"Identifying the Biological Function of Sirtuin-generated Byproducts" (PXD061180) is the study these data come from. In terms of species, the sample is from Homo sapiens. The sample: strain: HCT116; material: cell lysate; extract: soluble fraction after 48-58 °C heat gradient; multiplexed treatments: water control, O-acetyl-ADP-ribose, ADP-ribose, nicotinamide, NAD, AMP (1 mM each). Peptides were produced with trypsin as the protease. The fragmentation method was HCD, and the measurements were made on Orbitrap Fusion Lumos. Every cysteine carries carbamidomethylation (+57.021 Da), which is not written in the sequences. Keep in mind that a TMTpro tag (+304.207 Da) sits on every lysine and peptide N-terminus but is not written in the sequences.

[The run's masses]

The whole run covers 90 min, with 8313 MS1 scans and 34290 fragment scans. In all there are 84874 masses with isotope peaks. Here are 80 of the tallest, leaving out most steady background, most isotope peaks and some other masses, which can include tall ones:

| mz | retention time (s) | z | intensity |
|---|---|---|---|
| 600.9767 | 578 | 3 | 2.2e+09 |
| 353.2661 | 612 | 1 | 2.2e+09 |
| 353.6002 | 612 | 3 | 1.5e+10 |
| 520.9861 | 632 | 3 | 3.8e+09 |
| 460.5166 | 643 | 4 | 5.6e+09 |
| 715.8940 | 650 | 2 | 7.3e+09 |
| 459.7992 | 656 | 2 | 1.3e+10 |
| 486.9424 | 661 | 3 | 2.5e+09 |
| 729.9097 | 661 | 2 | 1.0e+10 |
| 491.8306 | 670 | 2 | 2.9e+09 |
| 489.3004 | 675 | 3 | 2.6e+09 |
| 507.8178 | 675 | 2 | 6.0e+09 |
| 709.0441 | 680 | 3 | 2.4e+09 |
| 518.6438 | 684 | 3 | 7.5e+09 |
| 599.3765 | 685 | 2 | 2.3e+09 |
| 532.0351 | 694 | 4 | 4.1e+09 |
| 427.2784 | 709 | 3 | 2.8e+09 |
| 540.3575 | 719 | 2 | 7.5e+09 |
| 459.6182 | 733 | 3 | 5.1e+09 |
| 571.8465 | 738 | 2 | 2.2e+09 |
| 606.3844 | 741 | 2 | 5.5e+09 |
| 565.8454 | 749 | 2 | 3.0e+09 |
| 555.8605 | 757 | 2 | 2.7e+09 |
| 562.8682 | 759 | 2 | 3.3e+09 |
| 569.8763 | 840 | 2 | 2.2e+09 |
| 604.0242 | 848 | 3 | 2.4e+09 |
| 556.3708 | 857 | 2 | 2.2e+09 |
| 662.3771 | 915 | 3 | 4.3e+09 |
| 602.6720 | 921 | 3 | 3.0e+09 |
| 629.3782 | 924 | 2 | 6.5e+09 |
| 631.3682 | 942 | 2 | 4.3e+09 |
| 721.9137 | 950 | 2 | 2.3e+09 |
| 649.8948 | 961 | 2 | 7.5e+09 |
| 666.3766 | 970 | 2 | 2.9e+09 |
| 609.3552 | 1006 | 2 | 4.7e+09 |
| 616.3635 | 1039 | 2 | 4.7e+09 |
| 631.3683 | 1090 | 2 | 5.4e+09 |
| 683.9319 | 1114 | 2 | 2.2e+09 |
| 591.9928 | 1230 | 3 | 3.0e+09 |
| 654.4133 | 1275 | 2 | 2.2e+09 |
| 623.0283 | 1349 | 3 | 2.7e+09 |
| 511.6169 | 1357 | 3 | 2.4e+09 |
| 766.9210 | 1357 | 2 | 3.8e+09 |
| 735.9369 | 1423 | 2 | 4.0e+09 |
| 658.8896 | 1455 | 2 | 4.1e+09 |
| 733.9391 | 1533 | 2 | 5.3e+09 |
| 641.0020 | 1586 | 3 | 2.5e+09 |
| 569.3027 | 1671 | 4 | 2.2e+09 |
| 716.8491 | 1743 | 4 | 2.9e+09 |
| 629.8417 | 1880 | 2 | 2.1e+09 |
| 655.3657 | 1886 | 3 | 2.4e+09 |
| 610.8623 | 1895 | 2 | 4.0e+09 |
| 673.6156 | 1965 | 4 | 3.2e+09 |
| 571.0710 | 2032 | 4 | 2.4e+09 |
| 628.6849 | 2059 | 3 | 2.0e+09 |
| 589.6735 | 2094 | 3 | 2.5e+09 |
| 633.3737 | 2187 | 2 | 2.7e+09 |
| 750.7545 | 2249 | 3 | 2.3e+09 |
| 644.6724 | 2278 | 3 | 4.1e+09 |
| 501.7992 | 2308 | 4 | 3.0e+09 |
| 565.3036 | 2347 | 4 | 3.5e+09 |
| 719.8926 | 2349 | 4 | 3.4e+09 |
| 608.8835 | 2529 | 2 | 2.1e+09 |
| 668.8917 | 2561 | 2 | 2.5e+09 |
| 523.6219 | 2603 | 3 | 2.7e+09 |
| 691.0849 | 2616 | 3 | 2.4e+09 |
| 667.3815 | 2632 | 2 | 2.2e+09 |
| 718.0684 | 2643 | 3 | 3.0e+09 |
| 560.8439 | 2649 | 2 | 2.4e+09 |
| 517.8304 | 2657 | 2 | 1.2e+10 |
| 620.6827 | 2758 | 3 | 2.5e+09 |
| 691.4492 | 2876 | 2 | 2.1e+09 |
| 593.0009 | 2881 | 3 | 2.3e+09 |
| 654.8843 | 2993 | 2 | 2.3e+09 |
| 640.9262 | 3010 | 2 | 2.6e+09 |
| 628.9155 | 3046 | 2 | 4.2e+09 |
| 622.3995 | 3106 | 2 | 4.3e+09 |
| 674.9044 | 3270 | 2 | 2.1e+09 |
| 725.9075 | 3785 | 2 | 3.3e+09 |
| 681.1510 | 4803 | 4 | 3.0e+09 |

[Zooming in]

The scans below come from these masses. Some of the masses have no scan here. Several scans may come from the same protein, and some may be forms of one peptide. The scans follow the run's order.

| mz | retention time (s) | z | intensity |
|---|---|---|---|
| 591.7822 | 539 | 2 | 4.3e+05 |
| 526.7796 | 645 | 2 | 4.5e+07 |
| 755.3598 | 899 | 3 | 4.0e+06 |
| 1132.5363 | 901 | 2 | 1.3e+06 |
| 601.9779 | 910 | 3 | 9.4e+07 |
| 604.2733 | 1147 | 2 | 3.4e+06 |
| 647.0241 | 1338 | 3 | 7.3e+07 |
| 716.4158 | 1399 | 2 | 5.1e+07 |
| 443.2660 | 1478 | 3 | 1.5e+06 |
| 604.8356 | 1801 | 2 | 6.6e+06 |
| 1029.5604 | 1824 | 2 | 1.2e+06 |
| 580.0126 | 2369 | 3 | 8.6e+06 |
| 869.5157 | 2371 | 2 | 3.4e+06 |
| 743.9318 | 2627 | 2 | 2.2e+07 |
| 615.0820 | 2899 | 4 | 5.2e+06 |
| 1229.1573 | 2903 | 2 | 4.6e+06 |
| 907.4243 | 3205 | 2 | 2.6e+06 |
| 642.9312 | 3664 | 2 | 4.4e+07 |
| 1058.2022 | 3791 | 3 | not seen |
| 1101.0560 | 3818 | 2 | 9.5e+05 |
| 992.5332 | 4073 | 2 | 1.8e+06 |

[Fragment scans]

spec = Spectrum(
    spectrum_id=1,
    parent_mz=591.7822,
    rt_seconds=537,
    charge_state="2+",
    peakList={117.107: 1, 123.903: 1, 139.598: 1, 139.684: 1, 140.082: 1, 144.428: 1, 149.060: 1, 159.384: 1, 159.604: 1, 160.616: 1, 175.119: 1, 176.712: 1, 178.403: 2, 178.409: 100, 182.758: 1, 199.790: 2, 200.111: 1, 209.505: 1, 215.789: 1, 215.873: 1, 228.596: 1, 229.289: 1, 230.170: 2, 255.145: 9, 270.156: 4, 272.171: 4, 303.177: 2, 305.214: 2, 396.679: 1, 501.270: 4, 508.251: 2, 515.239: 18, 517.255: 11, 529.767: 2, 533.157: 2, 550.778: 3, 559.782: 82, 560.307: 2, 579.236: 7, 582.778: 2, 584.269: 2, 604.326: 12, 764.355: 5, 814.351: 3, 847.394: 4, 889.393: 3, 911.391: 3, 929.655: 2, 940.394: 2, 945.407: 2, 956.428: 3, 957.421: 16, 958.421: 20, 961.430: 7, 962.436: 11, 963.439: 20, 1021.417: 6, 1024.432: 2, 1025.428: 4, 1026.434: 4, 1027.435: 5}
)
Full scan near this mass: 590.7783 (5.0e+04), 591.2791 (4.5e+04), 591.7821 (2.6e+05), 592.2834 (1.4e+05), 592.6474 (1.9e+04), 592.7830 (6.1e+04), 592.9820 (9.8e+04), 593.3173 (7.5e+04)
Peaks accounted for: y1 at 175.119; y2 at 272.171; y4 at 579.236; b3 at 604.326; b4 at 764.355; b5 at 911.391; y2-NH3 at 255.145; y4-CH4SO at 515.239; b5-CH4SO at 847.394; parent-CH4SO(2+) at 559.782; parent-H2O(2+) at 582.778; whole tag at 305.214
Putative peptide: PSDCM(ox)PR
ID confidence: 55%
Next best: anything else, 45%
From: Beta-1,4-galactosyltransferase 5 (B4GALT5, O43286), if the peptide is right

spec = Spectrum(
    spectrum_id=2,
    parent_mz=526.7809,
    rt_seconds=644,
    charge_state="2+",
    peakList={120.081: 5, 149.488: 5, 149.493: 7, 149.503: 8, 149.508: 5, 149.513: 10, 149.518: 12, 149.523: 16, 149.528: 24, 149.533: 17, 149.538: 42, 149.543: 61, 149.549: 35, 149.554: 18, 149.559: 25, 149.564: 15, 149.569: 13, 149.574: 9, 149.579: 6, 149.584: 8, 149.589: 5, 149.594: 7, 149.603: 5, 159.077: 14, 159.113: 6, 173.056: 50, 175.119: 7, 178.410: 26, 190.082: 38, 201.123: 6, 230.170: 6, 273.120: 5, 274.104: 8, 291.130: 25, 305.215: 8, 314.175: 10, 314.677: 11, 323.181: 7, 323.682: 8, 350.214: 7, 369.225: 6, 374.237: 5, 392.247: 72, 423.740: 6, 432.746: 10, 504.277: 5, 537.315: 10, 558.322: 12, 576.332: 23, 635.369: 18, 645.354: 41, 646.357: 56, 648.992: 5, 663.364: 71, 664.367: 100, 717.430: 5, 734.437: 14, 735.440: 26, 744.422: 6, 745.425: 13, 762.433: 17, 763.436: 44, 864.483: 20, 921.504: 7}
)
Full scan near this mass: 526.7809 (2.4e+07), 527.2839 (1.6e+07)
Peaks accounted for: y2 at 190.082; y3 at 291.130; b1 at 392.247; b3 at 576.332; b4 at 663.364; b5 at 762.433; y2-NH3 at 173.056; y3-H2O at 273.120; y3-NH3 at 274.104; b3-H2O at 558.322; b4-H2O at 645.354; b5-H2O at 744.422; a4 at 635.369; a5 at 734.437; whole tag at 305.215
Putative peptide: SPSSVTGN
ID confidence: 98%
From: Telomeric repeat-binding factor 2-interacting protein 1 (TERF2IP, Q9NYB0)

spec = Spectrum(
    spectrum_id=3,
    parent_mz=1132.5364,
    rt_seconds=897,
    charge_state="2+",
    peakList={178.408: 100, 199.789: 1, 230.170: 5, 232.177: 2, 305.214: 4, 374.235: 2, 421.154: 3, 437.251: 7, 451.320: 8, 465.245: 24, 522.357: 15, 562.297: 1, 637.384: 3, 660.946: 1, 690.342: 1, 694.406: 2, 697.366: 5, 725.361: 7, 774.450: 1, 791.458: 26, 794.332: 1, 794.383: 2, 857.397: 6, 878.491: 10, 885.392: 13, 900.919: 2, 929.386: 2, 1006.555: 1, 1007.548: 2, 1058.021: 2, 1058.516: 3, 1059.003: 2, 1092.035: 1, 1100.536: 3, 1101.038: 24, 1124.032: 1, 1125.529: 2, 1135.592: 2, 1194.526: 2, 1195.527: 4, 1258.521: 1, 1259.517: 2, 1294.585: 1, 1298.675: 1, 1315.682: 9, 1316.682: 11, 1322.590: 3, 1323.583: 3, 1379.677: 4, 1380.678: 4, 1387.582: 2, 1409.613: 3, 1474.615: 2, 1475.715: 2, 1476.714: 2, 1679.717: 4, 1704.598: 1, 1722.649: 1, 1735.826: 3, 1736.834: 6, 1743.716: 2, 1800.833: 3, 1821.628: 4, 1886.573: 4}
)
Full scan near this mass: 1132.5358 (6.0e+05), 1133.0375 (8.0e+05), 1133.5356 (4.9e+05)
Peaks accounted for: y1 at 451.320; y2 at 522.357; y3 at 637.384; y4 at 694.406; y5 at 791.458; y6 at 878.491; y7 at 1006.555; y8 at 1135.592; y10 at 1379.677; y10(2+) at 690.342; b1 at 465.245; b2 at 562.297; b3 at 725.361; b4 at 885.392; b7 at 1258.521; y10-CH4SO at 1315.682; y11-CH4SO at 1475.715; y13-CH4SO at 1735.826; b7-CH4SO at 1194.526; b8-CH4SO at 1322.590; b9-CH4SO at 1409.613; a1 at 437.251; a3 at 697.366; a4 at 857.397; parent-CH4SO(2+) at 1100.536; parent-NH3(2+) at 1124.032; int. PYC at 421.154; whole tag at 305.214; b7 iso1 at 1259.517; y10-CH4SO iso1 at 1316.682; b8-CH4SO iso1 at 1323.583; y10 iso1 at 1380.678; y11-CH4SO iso1 at 1476.714
Putative peptide: CPYCPM(ox)EQSPGDAK
ID confidence: 99%
From: E3 ubiquitin-protein transferase RMND5A (RMND5A, Q9H871)

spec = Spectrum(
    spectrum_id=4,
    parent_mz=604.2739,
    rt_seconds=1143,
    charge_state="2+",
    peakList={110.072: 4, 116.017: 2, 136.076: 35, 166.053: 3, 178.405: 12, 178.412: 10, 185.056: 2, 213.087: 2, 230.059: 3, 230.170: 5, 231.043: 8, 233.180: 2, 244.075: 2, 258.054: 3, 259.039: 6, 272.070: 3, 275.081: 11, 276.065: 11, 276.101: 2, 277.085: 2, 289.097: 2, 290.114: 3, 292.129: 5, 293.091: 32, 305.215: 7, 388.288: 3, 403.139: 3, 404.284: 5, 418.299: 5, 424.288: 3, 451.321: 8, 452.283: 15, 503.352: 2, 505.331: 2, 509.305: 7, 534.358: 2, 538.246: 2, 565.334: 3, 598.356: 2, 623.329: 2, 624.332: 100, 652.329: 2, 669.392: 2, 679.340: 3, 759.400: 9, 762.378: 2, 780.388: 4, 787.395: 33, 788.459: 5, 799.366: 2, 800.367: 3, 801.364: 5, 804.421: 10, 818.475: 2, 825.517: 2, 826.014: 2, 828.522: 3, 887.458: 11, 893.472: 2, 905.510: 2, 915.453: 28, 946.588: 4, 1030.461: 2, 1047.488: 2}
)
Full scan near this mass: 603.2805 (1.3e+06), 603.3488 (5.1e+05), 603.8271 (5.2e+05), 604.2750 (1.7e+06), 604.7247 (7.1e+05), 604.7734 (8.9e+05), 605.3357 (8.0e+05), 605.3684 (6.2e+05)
Peaks accounted for: y2 at 293.091; b1 at 452.283; b2 at 509.305; b3 at 624.332; b4 at 787.395; b5 at 915.453; y2-H2O at 275.081; y2-NH3 at 276.065; y3-H2O at 403.139; a1 at 424.288; a4 at 759.400; a5 at 887.458; int. QC at 289.097; int. YQ at 292.129; imm. Y at 136.076; whole tag at 305.215
Putative peptide: FGDYQCN
ID confidence: 95%
From: Arginine--tRNA ligase, cytoplasmic (RARS1, P54136)

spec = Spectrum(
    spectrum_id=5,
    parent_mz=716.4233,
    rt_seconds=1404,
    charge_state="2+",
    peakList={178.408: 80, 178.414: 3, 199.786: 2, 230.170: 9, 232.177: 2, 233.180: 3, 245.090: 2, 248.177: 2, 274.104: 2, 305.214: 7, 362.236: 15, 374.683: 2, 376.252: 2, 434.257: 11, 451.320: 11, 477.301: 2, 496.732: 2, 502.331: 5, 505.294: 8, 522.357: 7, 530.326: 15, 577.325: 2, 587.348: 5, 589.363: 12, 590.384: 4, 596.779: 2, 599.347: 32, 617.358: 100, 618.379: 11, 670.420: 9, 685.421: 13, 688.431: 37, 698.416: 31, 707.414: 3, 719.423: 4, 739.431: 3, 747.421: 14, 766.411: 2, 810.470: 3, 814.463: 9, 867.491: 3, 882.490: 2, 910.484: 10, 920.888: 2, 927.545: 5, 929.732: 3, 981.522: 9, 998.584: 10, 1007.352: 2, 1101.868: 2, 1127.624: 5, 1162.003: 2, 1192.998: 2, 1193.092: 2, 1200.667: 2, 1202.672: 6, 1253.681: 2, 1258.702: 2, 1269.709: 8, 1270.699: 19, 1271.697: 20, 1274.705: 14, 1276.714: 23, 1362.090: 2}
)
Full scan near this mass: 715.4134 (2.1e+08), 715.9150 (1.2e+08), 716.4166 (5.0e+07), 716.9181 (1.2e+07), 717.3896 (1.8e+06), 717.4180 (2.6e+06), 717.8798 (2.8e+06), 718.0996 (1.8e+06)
Peaks accounted for: y1 at 451.320; y2 at 522.357; y3 at 685.421; y4 at 814.463; y5 at 927.545; y6 at 998.584; b1 at 434.257; b2 at 505.294; b3 at 618.379; b4 at 747.421; b5 at 910.484; b6 at 981.522; a2 at 477.301; a3 at 590.384; a4 at 719.423; a5 at 882.490; parent-H2O(2+) at 707.414; whole tag at 305.214
Putative peptide: EALQ(deam)YAK
ID confidence: 99%
From: E3 ubiquitin-protein transferase RMND5A (RMND5A, Q9H871)

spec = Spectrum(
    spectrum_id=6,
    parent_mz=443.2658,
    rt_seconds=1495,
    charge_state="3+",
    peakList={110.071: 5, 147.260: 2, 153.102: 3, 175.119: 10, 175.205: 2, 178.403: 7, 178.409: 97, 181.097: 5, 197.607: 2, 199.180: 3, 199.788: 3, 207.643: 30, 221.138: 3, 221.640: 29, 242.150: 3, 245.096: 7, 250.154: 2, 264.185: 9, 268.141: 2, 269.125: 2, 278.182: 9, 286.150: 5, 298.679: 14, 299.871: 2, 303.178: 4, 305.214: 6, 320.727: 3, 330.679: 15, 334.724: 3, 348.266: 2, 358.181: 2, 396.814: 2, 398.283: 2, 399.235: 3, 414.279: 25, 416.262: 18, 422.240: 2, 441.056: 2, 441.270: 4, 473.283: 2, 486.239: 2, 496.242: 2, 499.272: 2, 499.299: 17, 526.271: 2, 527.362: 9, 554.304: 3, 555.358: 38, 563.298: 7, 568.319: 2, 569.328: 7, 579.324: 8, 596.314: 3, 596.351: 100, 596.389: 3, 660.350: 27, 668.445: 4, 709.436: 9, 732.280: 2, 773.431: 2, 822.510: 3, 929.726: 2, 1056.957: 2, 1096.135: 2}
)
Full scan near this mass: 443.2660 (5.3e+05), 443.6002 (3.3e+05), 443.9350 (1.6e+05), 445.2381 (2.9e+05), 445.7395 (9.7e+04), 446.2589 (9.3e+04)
Peaks accounted for: y1 at 175.119; y2 at 303.178; y3 at 416.262; y4 at 563.298; y5 at 660.350; y5(2+) at 330.679; y6 at 773.431; b1(2+) at 221.640; b2 at 555.358; b2(2+) at 278.182; b3 at 668.445; b3(2+) at 334.724; y2-NH3 at 286.150; y3-NH3 at 399.235; y4-CH4SO at 499.299; y5-CH4SO at 596.351; y5-CH4SO(2+) at 298.679; y6-CH4SO at 709.436; a1 at 414.279; a2 at 527.362; int. LPM(ox) at 358.181; int. PM(ox)LQ at 486.239; imm. H at 110.071; whole tag at 305.214
Putative peptide: HLLPM(ox)LQR
ID confidence: 99%
From: Beta-1,4-galactosyltransferase 5 (B4GALT5, O43286)

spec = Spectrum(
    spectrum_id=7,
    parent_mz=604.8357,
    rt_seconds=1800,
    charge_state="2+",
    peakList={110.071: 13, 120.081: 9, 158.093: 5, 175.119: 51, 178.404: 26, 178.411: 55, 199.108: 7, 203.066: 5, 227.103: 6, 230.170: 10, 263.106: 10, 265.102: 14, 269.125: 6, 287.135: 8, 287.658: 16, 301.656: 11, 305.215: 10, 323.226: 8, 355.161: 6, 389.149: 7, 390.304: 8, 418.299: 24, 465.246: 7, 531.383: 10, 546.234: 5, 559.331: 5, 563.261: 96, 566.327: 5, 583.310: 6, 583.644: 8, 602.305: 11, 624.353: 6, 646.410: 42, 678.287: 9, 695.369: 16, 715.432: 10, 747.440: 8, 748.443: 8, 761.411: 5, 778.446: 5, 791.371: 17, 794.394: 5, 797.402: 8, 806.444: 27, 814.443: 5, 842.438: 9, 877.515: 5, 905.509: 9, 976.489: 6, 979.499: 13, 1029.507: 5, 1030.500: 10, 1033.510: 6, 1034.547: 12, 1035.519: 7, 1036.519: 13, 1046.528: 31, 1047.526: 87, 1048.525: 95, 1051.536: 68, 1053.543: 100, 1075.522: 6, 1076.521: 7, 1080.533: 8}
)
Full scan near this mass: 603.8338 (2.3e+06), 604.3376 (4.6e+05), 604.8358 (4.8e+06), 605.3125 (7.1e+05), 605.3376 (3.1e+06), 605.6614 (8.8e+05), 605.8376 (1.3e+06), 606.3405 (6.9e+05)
Peaks accounted for: y1 at 175.119; y4 at 563.261; y5 at 678.287; y6 at 791.371; b1 at 418.299; b2 at 531.383; b3 at 646.410; b4 at 806.444; b5 at 905.509; b6 at 1034.547; y1-NH3 at 158.093; y2-NH3 at 287.135; y4-NH3 at 546.234; a1 at 390.304; a4 at 778.446; a5 at 877.515; int. LDC at 389.149; whole tag at 305.215
Putative peptide: ILDCVER
ID confidence: 99%
From: Telomeric repeat-binding factor 2-interacting protein 1 (TERF2IP, Q9NYB0)

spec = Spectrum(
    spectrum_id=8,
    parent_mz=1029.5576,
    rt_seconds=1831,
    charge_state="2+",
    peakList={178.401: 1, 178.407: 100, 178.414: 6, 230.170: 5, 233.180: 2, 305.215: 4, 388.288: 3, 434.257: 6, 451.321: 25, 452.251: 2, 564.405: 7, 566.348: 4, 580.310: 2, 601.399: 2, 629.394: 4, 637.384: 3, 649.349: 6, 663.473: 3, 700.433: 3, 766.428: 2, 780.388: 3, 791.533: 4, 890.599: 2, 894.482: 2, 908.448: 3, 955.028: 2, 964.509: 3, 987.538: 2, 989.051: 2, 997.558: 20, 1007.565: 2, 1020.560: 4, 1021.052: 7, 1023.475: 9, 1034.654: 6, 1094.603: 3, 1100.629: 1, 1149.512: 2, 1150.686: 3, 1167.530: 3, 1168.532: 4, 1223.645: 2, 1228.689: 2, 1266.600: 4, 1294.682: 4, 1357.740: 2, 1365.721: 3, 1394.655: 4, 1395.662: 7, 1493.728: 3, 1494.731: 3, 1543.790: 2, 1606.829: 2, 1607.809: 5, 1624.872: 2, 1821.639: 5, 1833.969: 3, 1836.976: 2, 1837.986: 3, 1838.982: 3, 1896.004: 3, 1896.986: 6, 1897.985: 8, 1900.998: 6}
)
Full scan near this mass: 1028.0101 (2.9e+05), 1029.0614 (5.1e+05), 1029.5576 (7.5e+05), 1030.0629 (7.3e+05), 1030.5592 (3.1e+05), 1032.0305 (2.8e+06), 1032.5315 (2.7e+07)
Peaks accounted for: y1 at 451.321; y2 at 566.348; y3 at 637.384; y4 at 766.428; y5 at 894.482; y6 at 1007.565; y7 at 1094.603; y8 at 1223.645; y9 at 1294.682; y10 at 1365.721; b1 at 452.251; b2 at 580.310; b6 at 964.509; b3-CH4SO at 629.394; b4-CH4SO at 700.433; b7-CH4SO at 987.538; b8-CH4SO at 1100.629; b9-CH4SO at 1228.689; b12-CH4SO at 1543.790; parent-CH4SO(2+) at 997.558; parent-H2O(2+) at 1020.560; parent-NH3(2+) at 1021.052; whole tag at 305.215
Putative peptide: M(ox)QLAAESLQEADK
ID confidence: 99%
From: Conserved oligomeric Golgi complex subunit 7 (COG7, P83436)
Probably mixed in: ETNMQDGSVQVIK, charge 2, m/z 1029.06; its peaks: y2 at 564.405; b3 at 649.349; y3 at 663.473; b4 at 780.388; y4 at 791.533; y5 at 890.599; b5 at 908.448; b6 at 1023.475; y7 at 1034.654; b8 at 1167.530; b9 at 1266.600; b10 at 1394.655; b11 at 1493.728

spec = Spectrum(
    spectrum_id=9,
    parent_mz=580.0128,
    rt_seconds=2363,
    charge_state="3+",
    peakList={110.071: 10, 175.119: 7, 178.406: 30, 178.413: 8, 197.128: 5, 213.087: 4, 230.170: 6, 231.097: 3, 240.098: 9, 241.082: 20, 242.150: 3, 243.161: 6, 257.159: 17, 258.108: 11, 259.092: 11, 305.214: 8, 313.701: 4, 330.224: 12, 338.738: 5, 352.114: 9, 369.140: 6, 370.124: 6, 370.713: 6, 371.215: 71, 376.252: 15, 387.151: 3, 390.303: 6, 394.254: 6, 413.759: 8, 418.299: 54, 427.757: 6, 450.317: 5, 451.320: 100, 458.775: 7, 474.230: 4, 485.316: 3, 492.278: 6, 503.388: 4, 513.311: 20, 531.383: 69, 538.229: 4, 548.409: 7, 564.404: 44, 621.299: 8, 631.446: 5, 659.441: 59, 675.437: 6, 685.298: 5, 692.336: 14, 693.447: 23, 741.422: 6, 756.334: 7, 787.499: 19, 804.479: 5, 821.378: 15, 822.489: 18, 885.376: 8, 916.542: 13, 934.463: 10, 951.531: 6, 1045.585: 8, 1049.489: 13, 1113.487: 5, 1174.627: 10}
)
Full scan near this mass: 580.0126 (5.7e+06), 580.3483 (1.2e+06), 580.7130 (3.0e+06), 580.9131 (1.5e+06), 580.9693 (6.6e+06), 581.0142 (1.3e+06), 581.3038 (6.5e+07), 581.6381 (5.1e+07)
Peaks accounted for: y1 at 451.320; y2 at 564.404; y3 at 693.447; y4 at 822.489; y5 at 951.531; b1 at 418.299; b2 at 531.383; b3 at 659.441; b4 at 787.499; b5 at 916.542; b6 at 1045.585; b7 at 1174.627; y3-H2O at 675.437; y4-H2O at 804.479; a1 at 390.303; a2 at 503.388; a3 at 631.446; int. EE-CO at 231.097; int. QE-H2O at 240.098; int. EE-H2O at 241.082; int. LQ at 242.150; int. QE at 258.108; int. EE at 259.092; int. QEE-H2O at 369.140; int. QEE at 387.151; whole tag at 305.214
Putative peptide: LLQQEEEIK
ID confidence: 99%
From: Arginine--tRNA ligase, cytoplasmic (RARS1, P54136)

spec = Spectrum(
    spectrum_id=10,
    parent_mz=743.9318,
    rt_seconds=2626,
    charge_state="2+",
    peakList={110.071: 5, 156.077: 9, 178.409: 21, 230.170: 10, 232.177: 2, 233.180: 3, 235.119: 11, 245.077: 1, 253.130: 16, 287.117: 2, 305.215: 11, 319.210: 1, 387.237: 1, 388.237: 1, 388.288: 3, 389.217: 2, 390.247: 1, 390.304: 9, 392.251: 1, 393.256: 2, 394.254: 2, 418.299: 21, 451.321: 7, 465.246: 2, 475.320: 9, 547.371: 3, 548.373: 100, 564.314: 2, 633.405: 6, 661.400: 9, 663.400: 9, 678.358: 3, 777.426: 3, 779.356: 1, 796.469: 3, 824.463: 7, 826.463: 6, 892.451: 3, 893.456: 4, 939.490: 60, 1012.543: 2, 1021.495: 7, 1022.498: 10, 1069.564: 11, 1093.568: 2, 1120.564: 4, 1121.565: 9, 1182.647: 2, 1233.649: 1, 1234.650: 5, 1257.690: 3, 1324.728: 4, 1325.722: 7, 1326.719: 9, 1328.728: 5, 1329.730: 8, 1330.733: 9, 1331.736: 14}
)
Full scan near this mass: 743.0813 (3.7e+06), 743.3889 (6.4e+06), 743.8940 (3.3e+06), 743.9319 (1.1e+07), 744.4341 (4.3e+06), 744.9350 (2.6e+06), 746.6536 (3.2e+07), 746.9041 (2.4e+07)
Peaks accounted for: y1 at 451.321; y2 at 548.373; y3 at 663.400; y4 at 826.463; y5 at 1012.543; y6 at 1069.564; b1 at 418.299; b2 at 475.320; b3 at 661.400; b4 at 824.463; b5 at 939.490; a1 at 390.304; a3 at 633.405; a4 at 796.469; whole tag at 305.215
Putative peptide: IGWYDPK
ID confidence: 99%
From: Arginine--tRNA ligase, cytoplasmic (RARS1, P54136)

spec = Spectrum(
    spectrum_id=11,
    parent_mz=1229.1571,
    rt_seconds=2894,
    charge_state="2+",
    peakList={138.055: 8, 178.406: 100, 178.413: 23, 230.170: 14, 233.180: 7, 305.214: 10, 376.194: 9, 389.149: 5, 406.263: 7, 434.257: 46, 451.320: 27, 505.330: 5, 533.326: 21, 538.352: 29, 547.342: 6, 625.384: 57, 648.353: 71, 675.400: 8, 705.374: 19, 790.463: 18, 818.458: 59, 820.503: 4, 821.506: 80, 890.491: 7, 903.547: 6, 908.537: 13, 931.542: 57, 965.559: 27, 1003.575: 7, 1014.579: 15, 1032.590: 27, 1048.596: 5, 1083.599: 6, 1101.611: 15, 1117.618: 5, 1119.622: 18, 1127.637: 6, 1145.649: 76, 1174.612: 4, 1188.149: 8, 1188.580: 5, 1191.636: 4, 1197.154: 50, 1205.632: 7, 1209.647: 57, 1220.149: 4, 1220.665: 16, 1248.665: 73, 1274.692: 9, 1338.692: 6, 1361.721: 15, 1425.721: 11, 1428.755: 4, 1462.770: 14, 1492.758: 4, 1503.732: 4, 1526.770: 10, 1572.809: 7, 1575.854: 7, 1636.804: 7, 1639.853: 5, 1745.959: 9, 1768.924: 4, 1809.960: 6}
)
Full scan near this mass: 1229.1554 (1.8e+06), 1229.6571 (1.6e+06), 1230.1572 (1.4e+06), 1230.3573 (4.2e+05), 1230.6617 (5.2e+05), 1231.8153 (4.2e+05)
Peaks accounted for: y1 at 451.320; y2 at 538.352; y3 at 625.384; y5 at 821.506; y6 at 908.537; y7 at 965.559; y9 at 1209.647; y10 at 1338.692; y11 at 1425.721; y12 at 1526.770; y13 at 1639.853; y15 at 1809.960; b1 at 434.257; b2 at 533.326; b3 at 648.353; b4 at 705.374; b5 at 818.458; b6 at 931.542; b7 at 1032.590; b8 at 1119.622; b9 at 1248.665; b11 at 1492.758; b13 at 1636.804; y8-CH4SO at 1048.596; y9-CH4SO at 1145.649; y9-H2O at 1191.636; y10-CH4SO at 1274.692; y11-CH4SO at 1361.721; y12-CH4SO at 1462.770; y13-CH4SO at 1575.854; y15-CH4SO at 1745.959; b7-H2O at 1014.579; b8-H2O at 1101.611; b11-CH4SO at 1428.755; b13-CH4SO at 1572.809; b15-CH4SO at 1768.924; a1 at 406.263; a2 at 505.330; a5 at 790.463; a6 at 903.547; a9 at 1220.665; parent-CH4SO(2+) at 1197.154; parent-H2O(2+) at 1220.149; int. PM(ox)GS at 389.149; whole tag at 305.214
Putative peptide: EVDGLLTSEPM(ox)GSPVSSK
ID confidence: 99%
From: Ataxin-2-like protein (ATXN2L, Q8WWM7)

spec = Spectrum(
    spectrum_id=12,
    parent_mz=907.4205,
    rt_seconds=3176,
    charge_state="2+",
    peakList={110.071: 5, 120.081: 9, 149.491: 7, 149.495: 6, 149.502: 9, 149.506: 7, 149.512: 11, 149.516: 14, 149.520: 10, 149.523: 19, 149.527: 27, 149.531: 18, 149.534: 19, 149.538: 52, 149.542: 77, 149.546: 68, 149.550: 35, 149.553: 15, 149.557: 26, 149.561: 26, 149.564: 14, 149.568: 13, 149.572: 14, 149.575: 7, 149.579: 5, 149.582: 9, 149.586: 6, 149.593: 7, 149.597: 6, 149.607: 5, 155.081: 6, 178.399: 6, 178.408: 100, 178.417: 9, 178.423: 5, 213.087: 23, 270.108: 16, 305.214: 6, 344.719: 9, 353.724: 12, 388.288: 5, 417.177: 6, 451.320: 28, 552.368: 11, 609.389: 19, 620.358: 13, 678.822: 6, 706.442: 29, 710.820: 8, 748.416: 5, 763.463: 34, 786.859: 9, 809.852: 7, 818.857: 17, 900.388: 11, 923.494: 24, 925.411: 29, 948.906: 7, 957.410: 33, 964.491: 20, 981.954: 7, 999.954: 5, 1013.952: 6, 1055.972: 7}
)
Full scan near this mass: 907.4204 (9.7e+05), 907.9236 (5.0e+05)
Peaks accounted for: none made
Putative peptide: unassigned

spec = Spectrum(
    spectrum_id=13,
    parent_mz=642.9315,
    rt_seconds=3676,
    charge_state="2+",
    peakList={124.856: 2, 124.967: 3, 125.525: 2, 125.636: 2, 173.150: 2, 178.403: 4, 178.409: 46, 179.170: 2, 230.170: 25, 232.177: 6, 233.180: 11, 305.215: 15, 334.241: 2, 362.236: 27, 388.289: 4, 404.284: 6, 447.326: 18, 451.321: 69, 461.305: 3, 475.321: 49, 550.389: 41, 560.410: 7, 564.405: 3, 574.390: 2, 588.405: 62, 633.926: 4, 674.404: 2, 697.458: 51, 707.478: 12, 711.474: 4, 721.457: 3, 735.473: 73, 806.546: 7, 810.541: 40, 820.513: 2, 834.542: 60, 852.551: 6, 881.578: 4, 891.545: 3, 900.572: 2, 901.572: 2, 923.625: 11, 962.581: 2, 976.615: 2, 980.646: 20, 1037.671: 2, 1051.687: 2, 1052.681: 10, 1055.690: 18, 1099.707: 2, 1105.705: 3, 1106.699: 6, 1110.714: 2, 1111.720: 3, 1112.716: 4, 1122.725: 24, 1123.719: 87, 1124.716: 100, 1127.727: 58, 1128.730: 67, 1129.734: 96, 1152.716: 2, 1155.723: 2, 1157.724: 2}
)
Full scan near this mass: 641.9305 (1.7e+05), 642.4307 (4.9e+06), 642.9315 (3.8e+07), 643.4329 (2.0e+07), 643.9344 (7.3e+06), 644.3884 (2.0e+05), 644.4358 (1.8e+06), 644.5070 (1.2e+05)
Peaks accounted for: none made
Putative peptide: no reliable match

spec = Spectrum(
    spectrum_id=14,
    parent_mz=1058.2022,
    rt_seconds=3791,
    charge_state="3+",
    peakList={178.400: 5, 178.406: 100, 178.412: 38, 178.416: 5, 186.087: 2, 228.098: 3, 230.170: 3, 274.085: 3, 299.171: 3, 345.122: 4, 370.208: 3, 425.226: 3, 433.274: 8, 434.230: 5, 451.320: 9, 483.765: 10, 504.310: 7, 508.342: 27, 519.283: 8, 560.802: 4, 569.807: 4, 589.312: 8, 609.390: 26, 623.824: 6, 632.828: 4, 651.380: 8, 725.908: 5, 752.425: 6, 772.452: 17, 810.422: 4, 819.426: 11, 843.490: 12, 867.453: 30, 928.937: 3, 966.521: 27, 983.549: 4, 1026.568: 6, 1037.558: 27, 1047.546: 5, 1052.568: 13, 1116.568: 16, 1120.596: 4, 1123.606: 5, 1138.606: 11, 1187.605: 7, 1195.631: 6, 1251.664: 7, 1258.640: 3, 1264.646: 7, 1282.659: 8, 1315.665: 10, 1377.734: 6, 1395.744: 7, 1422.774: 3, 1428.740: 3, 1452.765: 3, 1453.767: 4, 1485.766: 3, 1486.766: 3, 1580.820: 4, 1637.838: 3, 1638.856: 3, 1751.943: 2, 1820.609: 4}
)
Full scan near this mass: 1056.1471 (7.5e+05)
Peaks accounted for: none made
Putative peptide: no peptide assigned

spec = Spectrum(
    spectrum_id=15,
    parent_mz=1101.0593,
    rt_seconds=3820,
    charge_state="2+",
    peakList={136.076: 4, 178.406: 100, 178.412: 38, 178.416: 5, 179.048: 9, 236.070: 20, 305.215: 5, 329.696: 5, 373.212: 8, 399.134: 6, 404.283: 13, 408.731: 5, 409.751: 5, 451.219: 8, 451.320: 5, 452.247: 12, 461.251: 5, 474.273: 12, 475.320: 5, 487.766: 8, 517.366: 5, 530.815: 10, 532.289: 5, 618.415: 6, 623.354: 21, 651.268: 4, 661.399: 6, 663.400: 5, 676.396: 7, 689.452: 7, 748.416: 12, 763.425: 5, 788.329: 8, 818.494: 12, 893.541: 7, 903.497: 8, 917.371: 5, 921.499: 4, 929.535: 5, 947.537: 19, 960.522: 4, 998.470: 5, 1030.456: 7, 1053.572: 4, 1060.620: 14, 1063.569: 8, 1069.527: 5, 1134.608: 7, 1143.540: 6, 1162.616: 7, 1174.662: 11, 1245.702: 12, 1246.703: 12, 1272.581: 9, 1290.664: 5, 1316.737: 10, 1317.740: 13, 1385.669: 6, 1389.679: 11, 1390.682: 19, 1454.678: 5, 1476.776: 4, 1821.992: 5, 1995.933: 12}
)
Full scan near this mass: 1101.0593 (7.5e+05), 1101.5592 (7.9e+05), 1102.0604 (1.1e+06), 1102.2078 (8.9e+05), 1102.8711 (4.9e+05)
Peaks accounted for: y1 at 179.048; y2 at 236.070; y3 at 399.134; b1 at 404.283; b2 at 517.366; b3 at 618.415; b4 at 689.452; b5 at 818.494; b6 at 947.537; b7 at 1060.620; b8 at 1174.662; b9 at 1245.702; b10 at 1316.737; b6-H2O at 929.535; imm. Y at 136.076; whole tag at 305.215; b9 iso1 at 1246.703; b10 iso1 at 1317.740
Putative peptide: VLTAEELNAAQTSVAYGC
ID confidence: 99%
From: Arginine--tRNA ligase, cytoplasmic (RARS1, P54136)

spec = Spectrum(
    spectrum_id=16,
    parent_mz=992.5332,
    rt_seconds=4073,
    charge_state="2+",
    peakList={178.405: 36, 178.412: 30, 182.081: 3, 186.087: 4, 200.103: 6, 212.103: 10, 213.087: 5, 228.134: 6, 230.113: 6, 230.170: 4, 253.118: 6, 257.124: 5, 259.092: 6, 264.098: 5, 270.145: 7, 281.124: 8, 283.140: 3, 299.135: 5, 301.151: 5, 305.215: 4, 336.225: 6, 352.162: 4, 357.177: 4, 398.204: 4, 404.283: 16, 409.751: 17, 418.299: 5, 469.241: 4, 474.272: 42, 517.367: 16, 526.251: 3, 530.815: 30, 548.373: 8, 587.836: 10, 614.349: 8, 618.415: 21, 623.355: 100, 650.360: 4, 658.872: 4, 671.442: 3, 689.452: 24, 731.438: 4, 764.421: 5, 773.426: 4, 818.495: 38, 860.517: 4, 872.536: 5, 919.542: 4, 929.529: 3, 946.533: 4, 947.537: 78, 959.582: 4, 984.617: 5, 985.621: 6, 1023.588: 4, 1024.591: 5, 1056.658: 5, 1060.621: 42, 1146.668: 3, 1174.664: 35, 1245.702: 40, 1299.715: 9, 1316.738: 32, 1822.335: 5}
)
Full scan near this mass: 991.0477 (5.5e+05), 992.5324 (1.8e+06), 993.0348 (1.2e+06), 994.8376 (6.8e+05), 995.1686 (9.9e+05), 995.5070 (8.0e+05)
Compared with scan 15, this peptide measures about 217.05 Da lighter. Shared peaks include that scan's b3, b4, b5, b6, b7, b8, b9 and b10. Moved by the same mass: that scan's y3 to 182.081 (y1 here).
Peaks accounted for: y1 at 182.081; y2 at 253.118; b1 at 404.283; b2 at 517.367; b3 at 618.415; b4 at 689.452; b5 at 818.495; b6 at 947.537; b7 at 1060.621; b8 at 1174.664; b9 at 1245.702; b10 at 1316.738; b4-H2O at 671.442; b6-H2O at 929.529; b10-NH3 at 1299.715; a6 at 919.542; a8 at 1146.668; int. NA at 186.087; int. AQ at 200.103; int. QT-H2O at 212.103; int. LN at 228.134; int. QT at 230.113; int. NAA at 257.124; int. EE at 259.092; int. AQT-H2O at 283.140; int. AQT at 301.151; int. ELN at 357.177; whole tag at 305.215
Putative peptide: VLTAEELNAAQTSVAY
ID confidence: 99%
From: Arginine--tRNA ligase, cytoplasmic (RARS1, P54136)

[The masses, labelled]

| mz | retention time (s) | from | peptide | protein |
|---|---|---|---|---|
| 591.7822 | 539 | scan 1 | PSDCM(ox)PR (uncertain) | B4GALT5, if the peptide is right |
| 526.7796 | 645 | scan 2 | SPSSVTGN | TERF2IP |
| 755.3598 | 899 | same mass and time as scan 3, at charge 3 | CPYCPM(ox)EQSPGDAK | RMND5A |
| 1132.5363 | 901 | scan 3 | CPYCPM(ox)EQSPGDAK | RMND5A |
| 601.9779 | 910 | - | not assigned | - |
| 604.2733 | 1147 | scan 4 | FGDYQCN | RARS1 |
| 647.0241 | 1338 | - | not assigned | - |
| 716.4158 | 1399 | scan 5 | EALQ(deam)YAK | RMND5A |
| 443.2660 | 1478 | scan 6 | HLLPM(ox)LQR | B4GALT5 |
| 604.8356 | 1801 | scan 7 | ILDCVER | TERF2IP |
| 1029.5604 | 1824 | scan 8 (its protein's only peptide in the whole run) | M(ox)QLAAESLQEADK | COG7 (rests on one peptide) |
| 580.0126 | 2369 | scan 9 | LLQQEEEIK | RARS1 |
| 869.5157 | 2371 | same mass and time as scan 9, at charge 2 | LLQQEEEIK | RARS1 |
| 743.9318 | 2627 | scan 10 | IGWYDPK | RARS1 |
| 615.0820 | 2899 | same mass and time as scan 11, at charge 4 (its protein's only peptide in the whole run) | EVDGLLTSEPM(ox)GSPVSSK | ATXN2L (rests on one peptide) |
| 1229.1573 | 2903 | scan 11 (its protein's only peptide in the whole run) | EVDGLLTSEPM(ox)GSPVSSK | ATXN2L (rests on one peptide) |
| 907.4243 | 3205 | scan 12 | not assigned | - |
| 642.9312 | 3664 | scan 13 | not assigned | - |
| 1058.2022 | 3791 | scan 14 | not assigned | - |
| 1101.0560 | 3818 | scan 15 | VLTAEELNAAQTSVAYGC | RARS1 |
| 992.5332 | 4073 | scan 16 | VLTAEELNAAQTSVAY | RARS1 |

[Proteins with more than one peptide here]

- Scans 2 and 7: 2 peptides of Telomeric repeat-binding factor 2-interacting protein 1 (TERF2IP, Q9NYB0). These scans cover residues 84-90 and 154-161 of its 399 residues.
- Scans 3 and 5: 2 peptides of E3 ubiquitin-protein transferase RMND5A (RMND5A, Q9H871). These scans cover residues 212-218 and 374-387 of its 391 residues.
- Scans 4, 9, 10, 15 and 16: 5 peptides of Arginine--tRNA ligase, cytoplasmic (RARS1, P54136). These scans cover residues 12-20, 110-116, 426-432 and 485-502 of its 660 residues.